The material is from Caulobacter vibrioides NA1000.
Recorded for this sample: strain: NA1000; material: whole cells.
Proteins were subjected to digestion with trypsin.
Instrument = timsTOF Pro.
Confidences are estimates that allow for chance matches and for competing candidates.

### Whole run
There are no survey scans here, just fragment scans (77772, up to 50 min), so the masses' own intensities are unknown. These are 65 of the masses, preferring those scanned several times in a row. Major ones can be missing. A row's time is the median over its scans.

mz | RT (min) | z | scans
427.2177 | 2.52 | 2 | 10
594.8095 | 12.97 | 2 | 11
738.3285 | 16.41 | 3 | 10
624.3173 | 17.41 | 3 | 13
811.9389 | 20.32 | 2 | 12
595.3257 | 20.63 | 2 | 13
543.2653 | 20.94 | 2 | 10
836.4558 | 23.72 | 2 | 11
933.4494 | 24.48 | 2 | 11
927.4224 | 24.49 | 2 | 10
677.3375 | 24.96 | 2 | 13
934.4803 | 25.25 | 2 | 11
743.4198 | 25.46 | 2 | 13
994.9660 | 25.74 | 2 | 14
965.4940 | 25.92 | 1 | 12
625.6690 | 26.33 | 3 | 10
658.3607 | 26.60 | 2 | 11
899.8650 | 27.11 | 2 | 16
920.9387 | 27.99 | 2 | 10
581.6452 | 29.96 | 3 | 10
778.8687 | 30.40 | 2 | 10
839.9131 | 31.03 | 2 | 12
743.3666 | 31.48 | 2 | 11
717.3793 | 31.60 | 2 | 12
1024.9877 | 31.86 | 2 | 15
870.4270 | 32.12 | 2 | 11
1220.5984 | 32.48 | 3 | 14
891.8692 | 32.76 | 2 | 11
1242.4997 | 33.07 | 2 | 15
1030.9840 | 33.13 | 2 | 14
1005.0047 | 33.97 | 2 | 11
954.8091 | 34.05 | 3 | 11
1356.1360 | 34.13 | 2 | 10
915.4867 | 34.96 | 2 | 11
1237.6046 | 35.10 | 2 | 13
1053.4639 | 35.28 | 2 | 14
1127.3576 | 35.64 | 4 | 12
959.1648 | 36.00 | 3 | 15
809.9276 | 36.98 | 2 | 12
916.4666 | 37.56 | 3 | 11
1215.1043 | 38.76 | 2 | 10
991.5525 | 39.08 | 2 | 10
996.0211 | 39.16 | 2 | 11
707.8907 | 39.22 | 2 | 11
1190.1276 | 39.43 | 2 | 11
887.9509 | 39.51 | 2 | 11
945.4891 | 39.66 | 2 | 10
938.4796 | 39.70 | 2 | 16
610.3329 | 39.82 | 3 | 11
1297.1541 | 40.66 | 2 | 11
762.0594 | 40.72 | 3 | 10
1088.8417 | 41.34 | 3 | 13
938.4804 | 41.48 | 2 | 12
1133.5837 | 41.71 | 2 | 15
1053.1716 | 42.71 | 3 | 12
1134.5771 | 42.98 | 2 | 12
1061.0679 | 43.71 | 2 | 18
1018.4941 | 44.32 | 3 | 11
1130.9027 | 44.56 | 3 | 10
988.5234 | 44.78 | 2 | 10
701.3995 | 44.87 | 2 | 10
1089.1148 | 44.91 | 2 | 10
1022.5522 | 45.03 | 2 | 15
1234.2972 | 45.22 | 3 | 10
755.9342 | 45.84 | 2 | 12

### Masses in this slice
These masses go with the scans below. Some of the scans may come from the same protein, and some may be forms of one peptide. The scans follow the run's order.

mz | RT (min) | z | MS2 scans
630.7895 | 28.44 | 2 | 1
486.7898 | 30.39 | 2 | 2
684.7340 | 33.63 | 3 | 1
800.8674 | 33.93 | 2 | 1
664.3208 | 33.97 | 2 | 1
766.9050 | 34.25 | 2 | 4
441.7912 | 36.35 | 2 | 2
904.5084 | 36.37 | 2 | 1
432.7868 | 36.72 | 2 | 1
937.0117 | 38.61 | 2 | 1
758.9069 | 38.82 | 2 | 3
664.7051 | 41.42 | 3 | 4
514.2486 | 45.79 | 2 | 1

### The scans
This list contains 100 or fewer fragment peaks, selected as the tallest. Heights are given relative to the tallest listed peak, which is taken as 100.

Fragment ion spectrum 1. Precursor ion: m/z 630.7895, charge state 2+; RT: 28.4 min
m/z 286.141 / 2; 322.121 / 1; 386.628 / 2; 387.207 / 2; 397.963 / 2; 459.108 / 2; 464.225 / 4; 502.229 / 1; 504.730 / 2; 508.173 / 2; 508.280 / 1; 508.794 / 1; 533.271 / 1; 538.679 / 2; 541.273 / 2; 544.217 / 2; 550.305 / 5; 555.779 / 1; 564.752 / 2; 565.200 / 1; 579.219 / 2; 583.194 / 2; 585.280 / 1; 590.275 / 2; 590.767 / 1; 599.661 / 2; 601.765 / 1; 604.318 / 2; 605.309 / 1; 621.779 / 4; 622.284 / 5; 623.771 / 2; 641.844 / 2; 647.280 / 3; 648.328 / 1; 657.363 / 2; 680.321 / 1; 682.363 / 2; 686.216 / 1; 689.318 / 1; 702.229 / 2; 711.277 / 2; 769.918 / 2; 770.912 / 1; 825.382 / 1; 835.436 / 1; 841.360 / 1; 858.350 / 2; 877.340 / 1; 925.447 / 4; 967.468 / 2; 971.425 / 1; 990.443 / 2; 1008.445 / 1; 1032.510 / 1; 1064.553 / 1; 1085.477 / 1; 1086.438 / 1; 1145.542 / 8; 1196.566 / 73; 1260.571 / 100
Suggested sequence: DRM[+15.9949]YEFLDR, fairly confident, 90%
Source protein: Large ribosomal subunit protein uL5 (rplE, B8H4E6)
Explained peaks: y4 (550.305) | y8 (1145.542) | b5 (711.277) | b6 (858.350) | b7 (971.425) | b8 (1086.438) | y4-NH3 (533.271) | y6-NH3 (825.382) | y7-CH4SO (925.447) | y8-NH3(2+) (564.752) | b4-NH3 (565.200) | b5-CH4SO (647.280) | precursor-H2O(2+) (621.779) | precursor-NH3(2+) (622.284) | precursor (1260.571)

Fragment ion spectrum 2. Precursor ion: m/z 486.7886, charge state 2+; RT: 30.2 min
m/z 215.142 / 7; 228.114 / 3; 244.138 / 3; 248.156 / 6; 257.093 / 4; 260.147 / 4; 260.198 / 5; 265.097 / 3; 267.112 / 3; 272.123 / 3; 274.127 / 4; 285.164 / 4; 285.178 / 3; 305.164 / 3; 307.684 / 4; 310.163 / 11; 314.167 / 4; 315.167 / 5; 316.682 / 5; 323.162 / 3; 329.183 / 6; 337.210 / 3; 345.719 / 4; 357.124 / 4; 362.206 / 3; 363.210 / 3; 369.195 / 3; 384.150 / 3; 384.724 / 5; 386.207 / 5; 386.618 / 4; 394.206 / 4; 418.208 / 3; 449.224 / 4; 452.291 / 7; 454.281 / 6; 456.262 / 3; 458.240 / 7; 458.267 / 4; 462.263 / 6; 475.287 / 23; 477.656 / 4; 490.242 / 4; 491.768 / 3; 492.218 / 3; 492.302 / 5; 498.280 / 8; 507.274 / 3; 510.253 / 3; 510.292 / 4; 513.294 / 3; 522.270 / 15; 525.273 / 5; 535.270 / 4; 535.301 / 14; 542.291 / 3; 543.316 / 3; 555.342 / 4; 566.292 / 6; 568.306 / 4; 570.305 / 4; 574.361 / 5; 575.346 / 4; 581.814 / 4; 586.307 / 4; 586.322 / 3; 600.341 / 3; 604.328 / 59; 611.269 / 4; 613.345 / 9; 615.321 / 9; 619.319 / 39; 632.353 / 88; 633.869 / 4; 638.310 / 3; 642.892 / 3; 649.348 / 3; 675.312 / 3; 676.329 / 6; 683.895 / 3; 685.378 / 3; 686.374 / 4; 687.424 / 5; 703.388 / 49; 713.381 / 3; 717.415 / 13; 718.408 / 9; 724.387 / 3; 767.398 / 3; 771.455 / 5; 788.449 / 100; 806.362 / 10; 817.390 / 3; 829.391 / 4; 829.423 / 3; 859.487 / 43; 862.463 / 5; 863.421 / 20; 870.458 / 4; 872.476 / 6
Suggested sequence: IAAIELGGTK, confident, 99%
Source protein: fructokinase (CCNA_01192, A0A0H3C5W7)
Explained peaks: y4 (362.206) | y5 (475.287) | y6 (604.328) | y7 (717.415) | y8 (788.449) | y9 (859.487) | y6-H2O (586.322) | int LGGT (329.183)

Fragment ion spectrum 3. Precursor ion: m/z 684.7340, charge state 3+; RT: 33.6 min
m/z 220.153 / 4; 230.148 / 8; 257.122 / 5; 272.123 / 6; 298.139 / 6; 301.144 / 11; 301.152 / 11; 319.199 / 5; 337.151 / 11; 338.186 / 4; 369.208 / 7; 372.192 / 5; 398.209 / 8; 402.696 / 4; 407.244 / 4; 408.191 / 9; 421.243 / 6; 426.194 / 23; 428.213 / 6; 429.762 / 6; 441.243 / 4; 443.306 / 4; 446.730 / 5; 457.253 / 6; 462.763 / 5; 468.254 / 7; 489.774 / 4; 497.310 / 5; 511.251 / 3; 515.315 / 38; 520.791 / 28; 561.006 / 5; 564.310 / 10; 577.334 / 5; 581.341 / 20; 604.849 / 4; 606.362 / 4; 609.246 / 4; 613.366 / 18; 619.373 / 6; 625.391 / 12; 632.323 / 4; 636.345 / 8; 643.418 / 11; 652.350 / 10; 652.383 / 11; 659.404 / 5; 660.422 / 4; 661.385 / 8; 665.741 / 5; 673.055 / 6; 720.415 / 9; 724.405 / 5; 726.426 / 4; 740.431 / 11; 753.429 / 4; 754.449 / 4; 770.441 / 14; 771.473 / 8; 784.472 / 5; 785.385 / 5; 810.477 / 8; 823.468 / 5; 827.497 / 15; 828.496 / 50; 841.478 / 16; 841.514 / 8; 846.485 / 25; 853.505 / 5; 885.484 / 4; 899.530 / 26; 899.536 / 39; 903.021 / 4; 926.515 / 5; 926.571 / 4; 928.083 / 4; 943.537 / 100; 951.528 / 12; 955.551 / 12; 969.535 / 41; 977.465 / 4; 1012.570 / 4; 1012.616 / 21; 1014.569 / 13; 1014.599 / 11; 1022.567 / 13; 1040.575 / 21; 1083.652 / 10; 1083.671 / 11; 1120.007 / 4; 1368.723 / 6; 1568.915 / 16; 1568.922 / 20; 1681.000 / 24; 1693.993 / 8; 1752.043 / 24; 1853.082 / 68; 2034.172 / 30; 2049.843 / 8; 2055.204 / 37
Suggested sequence: AQTALKDLQAIAGQKPVATK, confident, 99%
Source protein: Large ribosomal subunit protein uL5 (rplE, B8H4E6)
Explained peaks: y3 (319.199) | y5 (515.315) | y6 (643.418) | y7 (771.473) | y8 (828.496) | y9 (899.530) | y10 (1012.616) | y11 (1083.652) | y12(2+) (606.362) | y14(2+) (720.415) | y15(2+) (784.472) | y16 (1681.000) | y17 (1752.043) | y18 (1853.082) | b3 (301.152) | b4 (372.192) | b6 (613.366) | b8 (841.478) | b8(2+) (421.243) | b9 (969.535) | b10 (1040.575) | b10(2+) (520.791) | b11(2+) (577.334) | b18(2+) (903.021) | y2-H2O (230.148) | y5-H2O (497.310) | y7-NH3 (754.449) | y8-H2O (810.477) | b8-H2O (823.468) | b9-H2O (951.528) | b10-H2O (1022.567) | int AGQ (257.122) | int DLQA (428.213)
Probable co-eluting peptide: GPAEAPPLAGVAYR (2+, m/z 684.87): y6 (636.345) | y8 (846.485) | y9 (943.537) | y10 (1014.569)

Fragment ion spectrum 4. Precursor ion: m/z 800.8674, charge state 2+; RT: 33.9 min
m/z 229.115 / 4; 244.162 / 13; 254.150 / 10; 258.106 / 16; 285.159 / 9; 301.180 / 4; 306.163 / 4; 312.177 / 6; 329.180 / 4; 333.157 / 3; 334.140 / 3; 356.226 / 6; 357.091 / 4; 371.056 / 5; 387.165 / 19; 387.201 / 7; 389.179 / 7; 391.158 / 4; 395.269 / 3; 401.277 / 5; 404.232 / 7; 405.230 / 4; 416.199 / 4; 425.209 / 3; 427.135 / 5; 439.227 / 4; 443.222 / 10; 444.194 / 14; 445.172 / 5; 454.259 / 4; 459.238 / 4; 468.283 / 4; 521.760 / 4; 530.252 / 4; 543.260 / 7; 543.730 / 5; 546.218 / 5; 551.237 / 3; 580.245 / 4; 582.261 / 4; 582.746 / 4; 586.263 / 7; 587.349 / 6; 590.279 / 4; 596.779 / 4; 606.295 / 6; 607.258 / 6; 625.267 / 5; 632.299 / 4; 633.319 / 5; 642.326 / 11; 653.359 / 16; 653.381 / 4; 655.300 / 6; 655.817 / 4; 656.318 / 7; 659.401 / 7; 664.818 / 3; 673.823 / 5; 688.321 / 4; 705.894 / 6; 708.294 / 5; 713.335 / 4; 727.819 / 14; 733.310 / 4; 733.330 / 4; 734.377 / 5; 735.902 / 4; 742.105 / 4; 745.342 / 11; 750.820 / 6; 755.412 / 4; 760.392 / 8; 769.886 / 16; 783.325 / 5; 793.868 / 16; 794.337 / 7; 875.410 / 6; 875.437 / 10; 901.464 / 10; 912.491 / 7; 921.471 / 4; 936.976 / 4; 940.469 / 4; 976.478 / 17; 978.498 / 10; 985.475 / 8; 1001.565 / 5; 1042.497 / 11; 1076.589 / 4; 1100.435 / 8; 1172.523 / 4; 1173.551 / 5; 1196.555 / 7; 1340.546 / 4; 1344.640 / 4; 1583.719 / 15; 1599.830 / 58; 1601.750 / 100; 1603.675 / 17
Suggested sequence: EQFGYTNEM[+15.9949]QIPK, fairly confident, 90%
Source protein: Large ribosomal subunit protein uL5 (rplE, B8H4E6)
Explained peaks: y2 (244.162) | y7 (875.437) | y8 (976.478) | y10 (1196.555) | b2 (258.106) | b5 (625.267) | y4-NH3 (468.283) | y10-NH3(2+) (590.279) | b3-H2O (387.165) | b4-H2O (444.194) | b4-NH3 (445.172) | b5-H2O (607.258) | b6-H2O (708.294) | b11-NH3 (1340.546)

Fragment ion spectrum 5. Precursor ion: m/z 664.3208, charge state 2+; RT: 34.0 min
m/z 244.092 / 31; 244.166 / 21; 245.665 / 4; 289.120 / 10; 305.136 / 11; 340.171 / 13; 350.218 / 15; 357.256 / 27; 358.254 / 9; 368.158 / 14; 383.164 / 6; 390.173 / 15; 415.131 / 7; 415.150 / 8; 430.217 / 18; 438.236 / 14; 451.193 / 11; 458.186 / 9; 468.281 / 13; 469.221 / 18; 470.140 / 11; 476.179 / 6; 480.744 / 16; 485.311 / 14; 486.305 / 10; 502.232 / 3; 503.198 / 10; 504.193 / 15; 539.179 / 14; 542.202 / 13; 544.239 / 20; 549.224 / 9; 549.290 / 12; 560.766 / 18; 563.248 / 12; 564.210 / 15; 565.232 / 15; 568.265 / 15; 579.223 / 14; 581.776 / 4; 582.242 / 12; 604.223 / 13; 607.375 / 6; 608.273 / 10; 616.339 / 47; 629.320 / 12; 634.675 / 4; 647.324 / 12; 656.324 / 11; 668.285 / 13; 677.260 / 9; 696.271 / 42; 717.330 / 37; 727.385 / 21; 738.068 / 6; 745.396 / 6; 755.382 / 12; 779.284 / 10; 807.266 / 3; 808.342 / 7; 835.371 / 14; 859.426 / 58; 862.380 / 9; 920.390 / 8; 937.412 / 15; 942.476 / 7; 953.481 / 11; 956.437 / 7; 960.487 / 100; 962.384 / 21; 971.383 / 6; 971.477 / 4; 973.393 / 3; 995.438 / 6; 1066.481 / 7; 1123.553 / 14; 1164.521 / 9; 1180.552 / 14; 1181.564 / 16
Suggested sequence: FGYTNEMQIPK, confident, 99%
Source protein: Large ribosomal subunit protein uL5 (rplE, B8H4E6)
Explained peaks: y2 (244.166) | y3 (357.256) | y4 (485.311) | y5 (616.339) | y6 (745.396) | y7 (859.426) | y7(2+) (430.217) | y8 (960.487) | y8(2+) (480.744) | y9 (1123.553) | y10 (1180.552) | b3 (368.158) | b8 (971.383) | y4-NH3 (468.281) | y6-H2O (727.385) | y8-H2O (942.476) | y10-H2O(2+) (581.776) | b4-H2O (451.193) | b5-H2O (565.232) | b9-H2O (1066.481) | b10-NH3 (1164.521) | a3 (340.171) | int TNEM (476.179) | int EMQI (502.232) | y10 iso1 (1181.564)

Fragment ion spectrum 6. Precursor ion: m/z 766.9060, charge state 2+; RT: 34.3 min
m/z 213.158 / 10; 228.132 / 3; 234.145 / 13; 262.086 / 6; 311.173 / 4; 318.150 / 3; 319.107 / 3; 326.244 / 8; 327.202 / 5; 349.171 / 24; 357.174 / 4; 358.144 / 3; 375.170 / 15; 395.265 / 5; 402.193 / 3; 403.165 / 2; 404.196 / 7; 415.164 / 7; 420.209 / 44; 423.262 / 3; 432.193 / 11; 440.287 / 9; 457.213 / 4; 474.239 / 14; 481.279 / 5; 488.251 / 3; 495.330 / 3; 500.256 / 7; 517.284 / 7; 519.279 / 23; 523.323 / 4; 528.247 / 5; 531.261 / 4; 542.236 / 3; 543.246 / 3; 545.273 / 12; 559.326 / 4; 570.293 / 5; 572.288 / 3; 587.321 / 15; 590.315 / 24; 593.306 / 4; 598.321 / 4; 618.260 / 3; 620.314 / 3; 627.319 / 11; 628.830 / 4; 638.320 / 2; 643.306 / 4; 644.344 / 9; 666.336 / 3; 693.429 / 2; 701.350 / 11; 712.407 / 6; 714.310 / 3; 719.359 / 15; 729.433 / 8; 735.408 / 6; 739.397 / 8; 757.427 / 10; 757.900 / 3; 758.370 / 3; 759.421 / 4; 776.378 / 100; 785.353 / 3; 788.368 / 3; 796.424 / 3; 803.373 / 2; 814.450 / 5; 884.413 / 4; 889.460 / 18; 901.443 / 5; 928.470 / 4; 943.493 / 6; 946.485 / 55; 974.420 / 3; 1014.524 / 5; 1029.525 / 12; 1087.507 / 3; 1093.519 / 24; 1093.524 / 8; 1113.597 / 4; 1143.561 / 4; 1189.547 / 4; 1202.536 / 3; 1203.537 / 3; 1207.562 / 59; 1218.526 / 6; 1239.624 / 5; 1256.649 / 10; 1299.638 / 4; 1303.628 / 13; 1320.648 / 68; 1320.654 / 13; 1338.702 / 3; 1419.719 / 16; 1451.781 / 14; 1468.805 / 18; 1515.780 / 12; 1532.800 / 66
Suggested sequence: IVLNM[+15.9949]GIGEAVADSK, confident, 99%
Source protein: Large ribosomal subunit protein uL5 (rplE, B8H4E6)
Explained peaks: y2 (234.145) | y3 (349.171) | y4 (420.209) | y5 (519.279) | y6 (590.315) | y7 (719.359) | y8 (776.378) | y9 (889.460) | y10 (946.485) | y11 (1093.519) | y12 (1207.562) | y13 (1320.648) | y14 (1419.719) | b2 (213.158) | b3 (326.244) | b4 (440.287) | b5 (587.321) | b6 (644.344) | b7 (757.427) | b8 (814.450) | b9 (943.493) | b10 (1014.524) | b11 (1113.597) | y7-H2O (701.350) | y8-H2O (758.370) | y10-H2O (928.470) | y11-CH4SO (1029.525) | y12-CH4SO (1143.561) | y12-H2O (1189.547) | y13-CH4SO (1256.649) | y13-NH3 (1303.628) | b4-NH3 (423.262) | b5-CH4SO (523.323) | b5-NH3 (570.293) | b6-NH3 (627.319) | b7-CH4SO (693.429) | a5 (559.326) | a7 (729.433) | precursor-H2O(2+) (757.900) | precursor (1532.800) | int LN (228.132) | int NM[+15.9949] (262.086) | int M[+15.9949]GI (318.150) | int NM[+15.9949]G (319.107) | int VLN (327.202) | int GIGE (357.174) | int LNM[+15.9949] (375.170) | int LNM[+15.9949]G (432.193) | int VLNM[+15.9949] (474.239)

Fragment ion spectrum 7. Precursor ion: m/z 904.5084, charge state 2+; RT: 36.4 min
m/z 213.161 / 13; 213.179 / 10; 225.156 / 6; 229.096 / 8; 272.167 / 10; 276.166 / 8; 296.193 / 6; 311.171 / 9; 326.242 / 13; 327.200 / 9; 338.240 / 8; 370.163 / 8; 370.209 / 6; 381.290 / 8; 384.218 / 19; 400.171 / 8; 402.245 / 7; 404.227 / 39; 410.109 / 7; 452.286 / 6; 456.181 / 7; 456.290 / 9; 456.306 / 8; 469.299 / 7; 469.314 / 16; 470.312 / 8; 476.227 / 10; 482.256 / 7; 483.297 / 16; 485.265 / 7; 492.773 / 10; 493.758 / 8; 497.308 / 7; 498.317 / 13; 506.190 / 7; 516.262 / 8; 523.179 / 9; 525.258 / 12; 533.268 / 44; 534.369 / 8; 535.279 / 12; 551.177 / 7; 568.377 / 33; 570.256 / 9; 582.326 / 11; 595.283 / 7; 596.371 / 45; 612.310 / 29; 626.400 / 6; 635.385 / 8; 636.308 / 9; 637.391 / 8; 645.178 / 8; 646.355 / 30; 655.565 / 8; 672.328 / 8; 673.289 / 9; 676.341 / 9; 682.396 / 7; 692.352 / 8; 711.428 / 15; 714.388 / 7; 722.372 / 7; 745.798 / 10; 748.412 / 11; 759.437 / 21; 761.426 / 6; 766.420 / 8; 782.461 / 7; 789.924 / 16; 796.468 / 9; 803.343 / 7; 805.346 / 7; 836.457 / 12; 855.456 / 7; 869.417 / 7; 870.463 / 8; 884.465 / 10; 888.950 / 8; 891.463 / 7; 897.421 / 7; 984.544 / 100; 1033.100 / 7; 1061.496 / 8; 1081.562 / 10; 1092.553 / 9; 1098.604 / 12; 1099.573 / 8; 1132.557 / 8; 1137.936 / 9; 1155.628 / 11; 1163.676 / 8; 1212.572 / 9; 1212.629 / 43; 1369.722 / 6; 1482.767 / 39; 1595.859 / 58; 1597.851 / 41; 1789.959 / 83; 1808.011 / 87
Suggested sequence: VIIGGGVGGNPQLLEQTR, confident, 99%
Source protein: fructokinase (CCNA_01192, A0A0H3C5W7)
Explained peaks: y2 (276.166) | y3 (404.227) | y4 (533.268) | y5 (646.355) | y6 (759.437) | y8 (984.544) | y9 (1098.604) | y10 (1155.628) | y11 (1212.629) | y15 (1482.767) | y16 (1595.859) | b2 (213.161) | b3 (326.242) | b6 (497.308) | b7 (596.371) | y7-NH3 (870.463) | y9-NH3 (1081.562) | y13-NH3(2+) (676.341) | y16-NH3(2+) (789.924) | b8-H2O (635.385) | a6 (469.314) | precursor (1808.011) | int PQLL (452.286)

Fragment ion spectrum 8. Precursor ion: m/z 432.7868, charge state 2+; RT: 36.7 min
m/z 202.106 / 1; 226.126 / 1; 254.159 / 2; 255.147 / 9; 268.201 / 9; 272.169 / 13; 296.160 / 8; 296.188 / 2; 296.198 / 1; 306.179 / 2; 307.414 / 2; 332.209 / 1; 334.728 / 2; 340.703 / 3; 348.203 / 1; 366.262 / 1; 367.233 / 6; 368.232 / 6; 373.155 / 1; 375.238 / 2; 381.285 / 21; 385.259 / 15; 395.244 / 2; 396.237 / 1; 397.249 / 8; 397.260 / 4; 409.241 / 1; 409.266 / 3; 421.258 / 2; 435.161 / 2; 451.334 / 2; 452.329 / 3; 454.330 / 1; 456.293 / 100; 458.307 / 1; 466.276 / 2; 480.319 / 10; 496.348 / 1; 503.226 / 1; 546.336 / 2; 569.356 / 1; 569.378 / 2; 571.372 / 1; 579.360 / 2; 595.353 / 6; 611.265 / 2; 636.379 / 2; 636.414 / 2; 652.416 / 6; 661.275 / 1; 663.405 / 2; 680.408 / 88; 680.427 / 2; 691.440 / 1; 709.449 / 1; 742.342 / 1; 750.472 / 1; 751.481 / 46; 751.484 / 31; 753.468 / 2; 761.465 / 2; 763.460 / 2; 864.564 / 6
Suggested sequence: LVT[-18.0106]IALPR, fairly confident, 90%
Source protein: Large ribosomal subunit protein uL5 (rplE, B8H4E6)
Explained peaks: y2 (272.169) | y3 (385.259) | y4 (456.293) | y5 (569.378) | y6 (652.416) | y7 (751.481) | b3 (296.198) | b5 (480.319) | y2-NH3 (255.147) | y3-NH3 (368.232) | y7-H2O(2+) (367.233) | a3 (268.201) | precursor (864.564)

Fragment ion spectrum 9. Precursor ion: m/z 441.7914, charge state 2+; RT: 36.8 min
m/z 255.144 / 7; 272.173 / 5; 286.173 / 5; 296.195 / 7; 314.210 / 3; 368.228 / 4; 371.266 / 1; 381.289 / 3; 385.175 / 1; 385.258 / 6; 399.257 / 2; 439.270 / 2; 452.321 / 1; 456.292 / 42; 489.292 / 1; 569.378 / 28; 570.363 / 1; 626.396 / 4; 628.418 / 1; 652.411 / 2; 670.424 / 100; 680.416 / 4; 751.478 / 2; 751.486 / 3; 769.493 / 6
Compared with scan 8, this peptide measures about 18.01 Da heavier. Recurring here: that scan's y2, y3, y4 and y5. Moved by the same mass: scan 8's b3 to 314.210, y6 to 670.424, y7 to 769.493.
Suggested sequence: LVTIALPR, confident, 99%
Source protein: Large ribosomal subunit protein uL5 (rplE, B8H4E6)
Explained peaks: y2 (272.173) | y3 (385.258) | y4 (456.292) | y5 (569.378) | y6 (670.424) | y7 (769.493) | b3 (314.210) | y2-NH3 (255.144) | y3-NH3 (368.228) | y4-NH3 (439.270) | y6-H2O (652.411) | y7-H2O (751.486) | b3-H2O (296.195)

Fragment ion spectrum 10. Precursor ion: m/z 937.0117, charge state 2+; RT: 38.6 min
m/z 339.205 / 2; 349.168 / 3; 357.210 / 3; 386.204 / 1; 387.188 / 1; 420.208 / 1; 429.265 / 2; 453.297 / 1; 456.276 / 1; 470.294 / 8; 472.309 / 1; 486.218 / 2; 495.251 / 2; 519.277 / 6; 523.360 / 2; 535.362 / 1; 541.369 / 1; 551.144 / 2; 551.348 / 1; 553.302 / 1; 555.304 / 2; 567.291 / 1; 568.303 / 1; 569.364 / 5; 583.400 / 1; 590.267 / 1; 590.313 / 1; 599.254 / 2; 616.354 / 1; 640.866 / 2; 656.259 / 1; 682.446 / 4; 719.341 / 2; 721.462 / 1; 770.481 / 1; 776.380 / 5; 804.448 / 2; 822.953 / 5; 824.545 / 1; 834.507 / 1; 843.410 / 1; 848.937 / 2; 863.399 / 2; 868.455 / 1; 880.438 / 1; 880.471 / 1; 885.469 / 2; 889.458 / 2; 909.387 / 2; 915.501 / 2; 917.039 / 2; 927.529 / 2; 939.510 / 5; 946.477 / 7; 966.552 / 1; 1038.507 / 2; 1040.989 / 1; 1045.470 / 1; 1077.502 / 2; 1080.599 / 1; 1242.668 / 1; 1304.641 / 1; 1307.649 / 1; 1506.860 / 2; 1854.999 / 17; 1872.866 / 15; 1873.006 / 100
Against scan 6, this peptide measures about 340.21 Da heavier. The peaks in common include that scan's y3, y4, y5, y6, y8, y9 and y10. Shifted by that mass: that scan's b5 to 927.529 (b8 here).
Suggested sequence: LDKIVLNMGIGEAVADSK, confident, 99%
Source protein: Large ribosomal subunit protein uL5 (rplE, B8H4E6)
Explained peaks: y3 (349.168) | y4 (420.208) | y5 (519.277) | y6 (590.313) | y8 (776.380) | y9 (889.458) | y10 (946.477) | y13 (1304.641) | y16(2+) (822.953) | y17(2+) (880.471) | b3 (357.210) | b4 (470.294) | b5 (569.364) | b6 (682.446) | b8 (927.529) | b3-H2O (339.205) | b5-H2O (551.348) | b9-H2O (966.552) | b10-NH3 (1080.599) | a5 (541.369) | precursor (1873.006)

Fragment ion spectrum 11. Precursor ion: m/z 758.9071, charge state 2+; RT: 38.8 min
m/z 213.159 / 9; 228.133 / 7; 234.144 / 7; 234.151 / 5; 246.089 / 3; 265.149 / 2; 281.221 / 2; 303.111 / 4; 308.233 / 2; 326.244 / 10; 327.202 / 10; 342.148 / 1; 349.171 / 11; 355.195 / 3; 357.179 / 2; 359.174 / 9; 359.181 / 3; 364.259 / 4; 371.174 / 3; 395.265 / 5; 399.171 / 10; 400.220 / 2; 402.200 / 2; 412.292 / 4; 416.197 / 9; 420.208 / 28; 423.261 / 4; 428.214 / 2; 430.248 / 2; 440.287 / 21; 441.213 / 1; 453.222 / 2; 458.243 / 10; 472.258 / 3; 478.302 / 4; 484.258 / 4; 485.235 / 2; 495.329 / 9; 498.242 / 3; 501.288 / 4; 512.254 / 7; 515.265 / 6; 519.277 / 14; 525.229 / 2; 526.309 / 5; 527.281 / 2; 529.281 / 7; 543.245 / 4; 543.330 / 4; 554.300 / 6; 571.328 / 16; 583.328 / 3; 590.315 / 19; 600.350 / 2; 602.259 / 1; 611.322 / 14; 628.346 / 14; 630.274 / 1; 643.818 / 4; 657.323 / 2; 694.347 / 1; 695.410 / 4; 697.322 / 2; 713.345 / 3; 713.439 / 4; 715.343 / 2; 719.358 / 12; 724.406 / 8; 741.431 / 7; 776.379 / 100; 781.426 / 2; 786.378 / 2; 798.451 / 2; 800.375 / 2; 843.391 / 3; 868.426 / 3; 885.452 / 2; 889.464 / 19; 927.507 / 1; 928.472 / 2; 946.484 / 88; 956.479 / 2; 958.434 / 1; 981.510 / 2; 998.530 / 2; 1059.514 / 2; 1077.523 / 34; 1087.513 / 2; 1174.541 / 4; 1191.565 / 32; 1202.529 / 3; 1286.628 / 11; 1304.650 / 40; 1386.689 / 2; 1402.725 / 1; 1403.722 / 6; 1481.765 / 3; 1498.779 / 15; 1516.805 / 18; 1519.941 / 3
Relative to scan 6, this peptide measures about 16.00 Da lighter. Recurring here: that scan's y3, y4, y5, y6, y7, y8, y9 and y10. Moved by the same mass: that scan's b5 to 571.328, b6 to 628.346, b7 to 741.431, b8 to 798.451, b9 to 927.507.
Suggested sequence: IVLNMGIGEAVADSK, confident, 99%
Source protein: Large ribosomal subunit protein uL5 (rplE, B8H4E6)
Explained peaks: y2 (234.144) | y3 (349.171) | y4 (420.208) | y5 (519.277) | y6 (590.315) | y7 (719.358) | y8 (776.379) | y9 (889.464) | y10 (946.484) | y11 (1077.523) | y12 (1191.565) | y13 (1304.650) | y14 (1403.722) | b2 (213.159) | b3 (326.244) | b4 (440.287) | b5 (571.328) | b6 (628.346) | b7 (741.431) | b8 (798.451) | b9 (927.507) | b10 (998.530) | y4-H2O (402.200) | y10-H2O (928.472) | y11-H2O (1059.514) | y12-NH3 (1174.541) | y13-H2O (1286.628) | y13-H2O(2+) (643.818) | y14-NH3 (1386.689) | b3-H2O (308.233) | b4-NH3 (423.261) | b5-NH3 (554.300) | b6-NH3 (611.322) | b7-NH3 (724.406) | b8-NH3 (781.426) | b10-NH3 (981.510) | a4 (412.292) | a5 (543.330) | a6 (600.350) | a7 (713.439) | precursor (1516.805) | int LN (228.133) | int NM (246.089) | int NMG (303.111) | int VLN (327.202) | int GIGE (357.179) | int LNM (359.174) | int LNMG (416.197) | int VLNM (458.243)

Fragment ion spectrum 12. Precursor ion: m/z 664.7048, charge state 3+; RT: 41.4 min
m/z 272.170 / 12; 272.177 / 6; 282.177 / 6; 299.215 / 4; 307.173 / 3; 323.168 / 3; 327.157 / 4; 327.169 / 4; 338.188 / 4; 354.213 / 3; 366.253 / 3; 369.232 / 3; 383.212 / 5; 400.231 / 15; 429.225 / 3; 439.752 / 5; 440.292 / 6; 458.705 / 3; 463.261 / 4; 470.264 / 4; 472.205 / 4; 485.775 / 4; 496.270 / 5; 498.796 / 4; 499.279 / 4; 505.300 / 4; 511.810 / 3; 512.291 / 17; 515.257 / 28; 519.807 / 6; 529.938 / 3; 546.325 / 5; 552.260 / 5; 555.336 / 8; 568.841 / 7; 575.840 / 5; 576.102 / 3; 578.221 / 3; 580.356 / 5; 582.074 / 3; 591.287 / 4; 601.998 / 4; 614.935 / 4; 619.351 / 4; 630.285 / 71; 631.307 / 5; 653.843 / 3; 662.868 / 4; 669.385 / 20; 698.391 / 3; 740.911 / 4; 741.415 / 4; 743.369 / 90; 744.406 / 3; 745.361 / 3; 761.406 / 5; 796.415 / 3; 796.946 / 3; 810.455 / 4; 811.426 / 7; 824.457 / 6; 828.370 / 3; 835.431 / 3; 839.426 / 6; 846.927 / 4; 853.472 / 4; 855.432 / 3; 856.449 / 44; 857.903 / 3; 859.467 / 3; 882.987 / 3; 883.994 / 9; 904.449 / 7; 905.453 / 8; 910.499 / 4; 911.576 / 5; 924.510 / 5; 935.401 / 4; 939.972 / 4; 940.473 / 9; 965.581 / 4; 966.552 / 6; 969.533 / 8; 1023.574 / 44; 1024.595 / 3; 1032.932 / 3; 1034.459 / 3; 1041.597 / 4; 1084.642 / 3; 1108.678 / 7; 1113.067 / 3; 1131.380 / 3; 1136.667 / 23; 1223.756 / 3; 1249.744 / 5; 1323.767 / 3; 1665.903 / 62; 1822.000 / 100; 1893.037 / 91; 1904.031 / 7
Suggested sequence: VAGVWRPGSLLILDDQPR, confident, 99%
Source protein: Mth938-like membrane protein (CCNA_02068, A0A0H3C8W3)
Explained peaks: y2 (272.170) | y3 (400.231) | y4 (515.257) | y5 (630.285) | y6 (743.369) | y7 (856.449) | y8 (969.533) | y14 (1665.903) | y15(2+) (882.987) | y16 (1822.000) | y17 (1893.037) | b6 (669.385) | b9 (910.499) | b10 (1023.574) | b10(2+) (512.291) | b11 (1136.667) | b11(2+) (568.841) | b12 (1249.744) | b15(2+) (796.946) | y7-NH3 (839.426) | y14-H2O(2+) (824.457) | int LDDQ (472.205) | int GVWR (499.279)

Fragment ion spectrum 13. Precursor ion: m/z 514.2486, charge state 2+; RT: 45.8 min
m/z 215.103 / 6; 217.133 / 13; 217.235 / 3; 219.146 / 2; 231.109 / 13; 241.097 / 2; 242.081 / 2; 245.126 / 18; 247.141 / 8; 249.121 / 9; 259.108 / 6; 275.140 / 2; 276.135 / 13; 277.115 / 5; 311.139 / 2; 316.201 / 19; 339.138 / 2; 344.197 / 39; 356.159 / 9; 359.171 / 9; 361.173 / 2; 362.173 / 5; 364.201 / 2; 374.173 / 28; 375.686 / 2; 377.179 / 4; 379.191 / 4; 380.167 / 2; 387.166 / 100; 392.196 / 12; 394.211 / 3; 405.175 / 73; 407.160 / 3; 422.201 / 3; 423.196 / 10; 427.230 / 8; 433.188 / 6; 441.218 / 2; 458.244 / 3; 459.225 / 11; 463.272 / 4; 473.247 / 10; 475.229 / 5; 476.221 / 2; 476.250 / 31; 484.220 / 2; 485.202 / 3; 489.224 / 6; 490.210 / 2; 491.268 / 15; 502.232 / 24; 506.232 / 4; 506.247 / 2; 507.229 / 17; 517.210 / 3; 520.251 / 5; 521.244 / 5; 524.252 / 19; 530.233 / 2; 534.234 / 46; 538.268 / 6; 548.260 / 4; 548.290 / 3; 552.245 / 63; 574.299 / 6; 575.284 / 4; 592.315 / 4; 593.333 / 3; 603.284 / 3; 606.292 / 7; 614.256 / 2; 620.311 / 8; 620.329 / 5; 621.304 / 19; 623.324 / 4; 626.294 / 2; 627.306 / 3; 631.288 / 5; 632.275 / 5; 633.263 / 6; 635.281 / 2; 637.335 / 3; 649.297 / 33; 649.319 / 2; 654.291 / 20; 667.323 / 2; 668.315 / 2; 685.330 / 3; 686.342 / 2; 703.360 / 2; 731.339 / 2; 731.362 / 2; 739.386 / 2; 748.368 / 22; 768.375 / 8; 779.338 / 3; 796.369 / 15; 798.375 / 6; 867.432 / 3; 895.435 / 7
Suggested sequence: EFQFPFVN, confident, 99%
Source protein: Large ribosomal subunit protein uL5 (rplE, B8H4E6)
Explained peaks: y3 (379.191) | y4 (476.250) | y5 (623.324) | b2 (277.115) | b3 (405.175) | b4 (552.245) | b5 (649.297) | b6 (796.369) | b7 (895.435) | y2-NH3 (215.103) | y3-NH3 (362.173) | y4-NH3 (459.225) | y5-NH3 (606.292) | b2-H2O (259.108) | b3-H2O (387.166) | b4-H2O (534.234) | b5-H2O (631.288) | b5-NH3 (632.275) | b6-NH3 (779.338) | a2 (249.121) | a3 (377.179) | a4 (524.252) | a5 (621.304) | a6 (768.375) | int FV (247.141) | int FQ (276.135) | int PFV (344.197) | int FPF (392.196) | int FPFV (491.268) | int FQFP (520.251)

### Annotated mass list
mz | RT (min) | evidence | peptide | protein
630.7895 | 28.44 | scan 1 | DRM[+15.9949]YEFLDR | rplE
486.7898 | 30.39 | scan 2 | IAAIELGGTK | fructokinase (A0A0H3C5W7)
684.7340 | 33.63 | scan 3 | AQTALKDLQAIAGQKPVATK | rplE
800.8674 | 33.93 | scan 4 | EQFGYTNEM[+15.9949]QIPK | rplE
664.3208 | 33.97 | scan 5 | FGYTNEMQIPK | rplE
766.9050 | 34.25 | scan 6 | IVLNM[+15.9949]GIGEAVADSK | rplE
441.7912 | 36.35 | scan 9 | LVTIALPR | rplE
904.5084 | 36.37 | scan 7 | VIIGGGVGGNPQLLEQTR | fructokinase (A0A0H3C5W7)
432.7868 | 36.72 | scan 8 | LVT[-18.0106]IALPR | rplE
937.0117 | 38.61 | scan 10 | LDKIVLNMGIGEAVADSK | rplE
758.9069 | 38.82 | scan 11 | IVLNMGIGEAVADSK | rplE
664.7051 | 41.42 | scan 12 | VAGVWRPGSLLILDDQPR | Mth938-like membrane protein (A0A0H3C8W3)
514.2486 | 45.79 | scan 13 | EFQFPFVN | rplE

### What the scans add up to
- Scans 1, 3, 4, 5, 6, 8, 9, 10, 11 and 13: 8 peptides of Large ribosomal subunit protein uL5 (rplE, B8H4E6). These scans cover residues 24-54, 56-75, 100-116 and 178-185 of its 185 residues.
- Scans 2 and 7: 2 peptides of fructokinase (CCNA_01192, A0A0H3C5W7). These scans cover residues 9-18 and 235-252 of its 307 residues.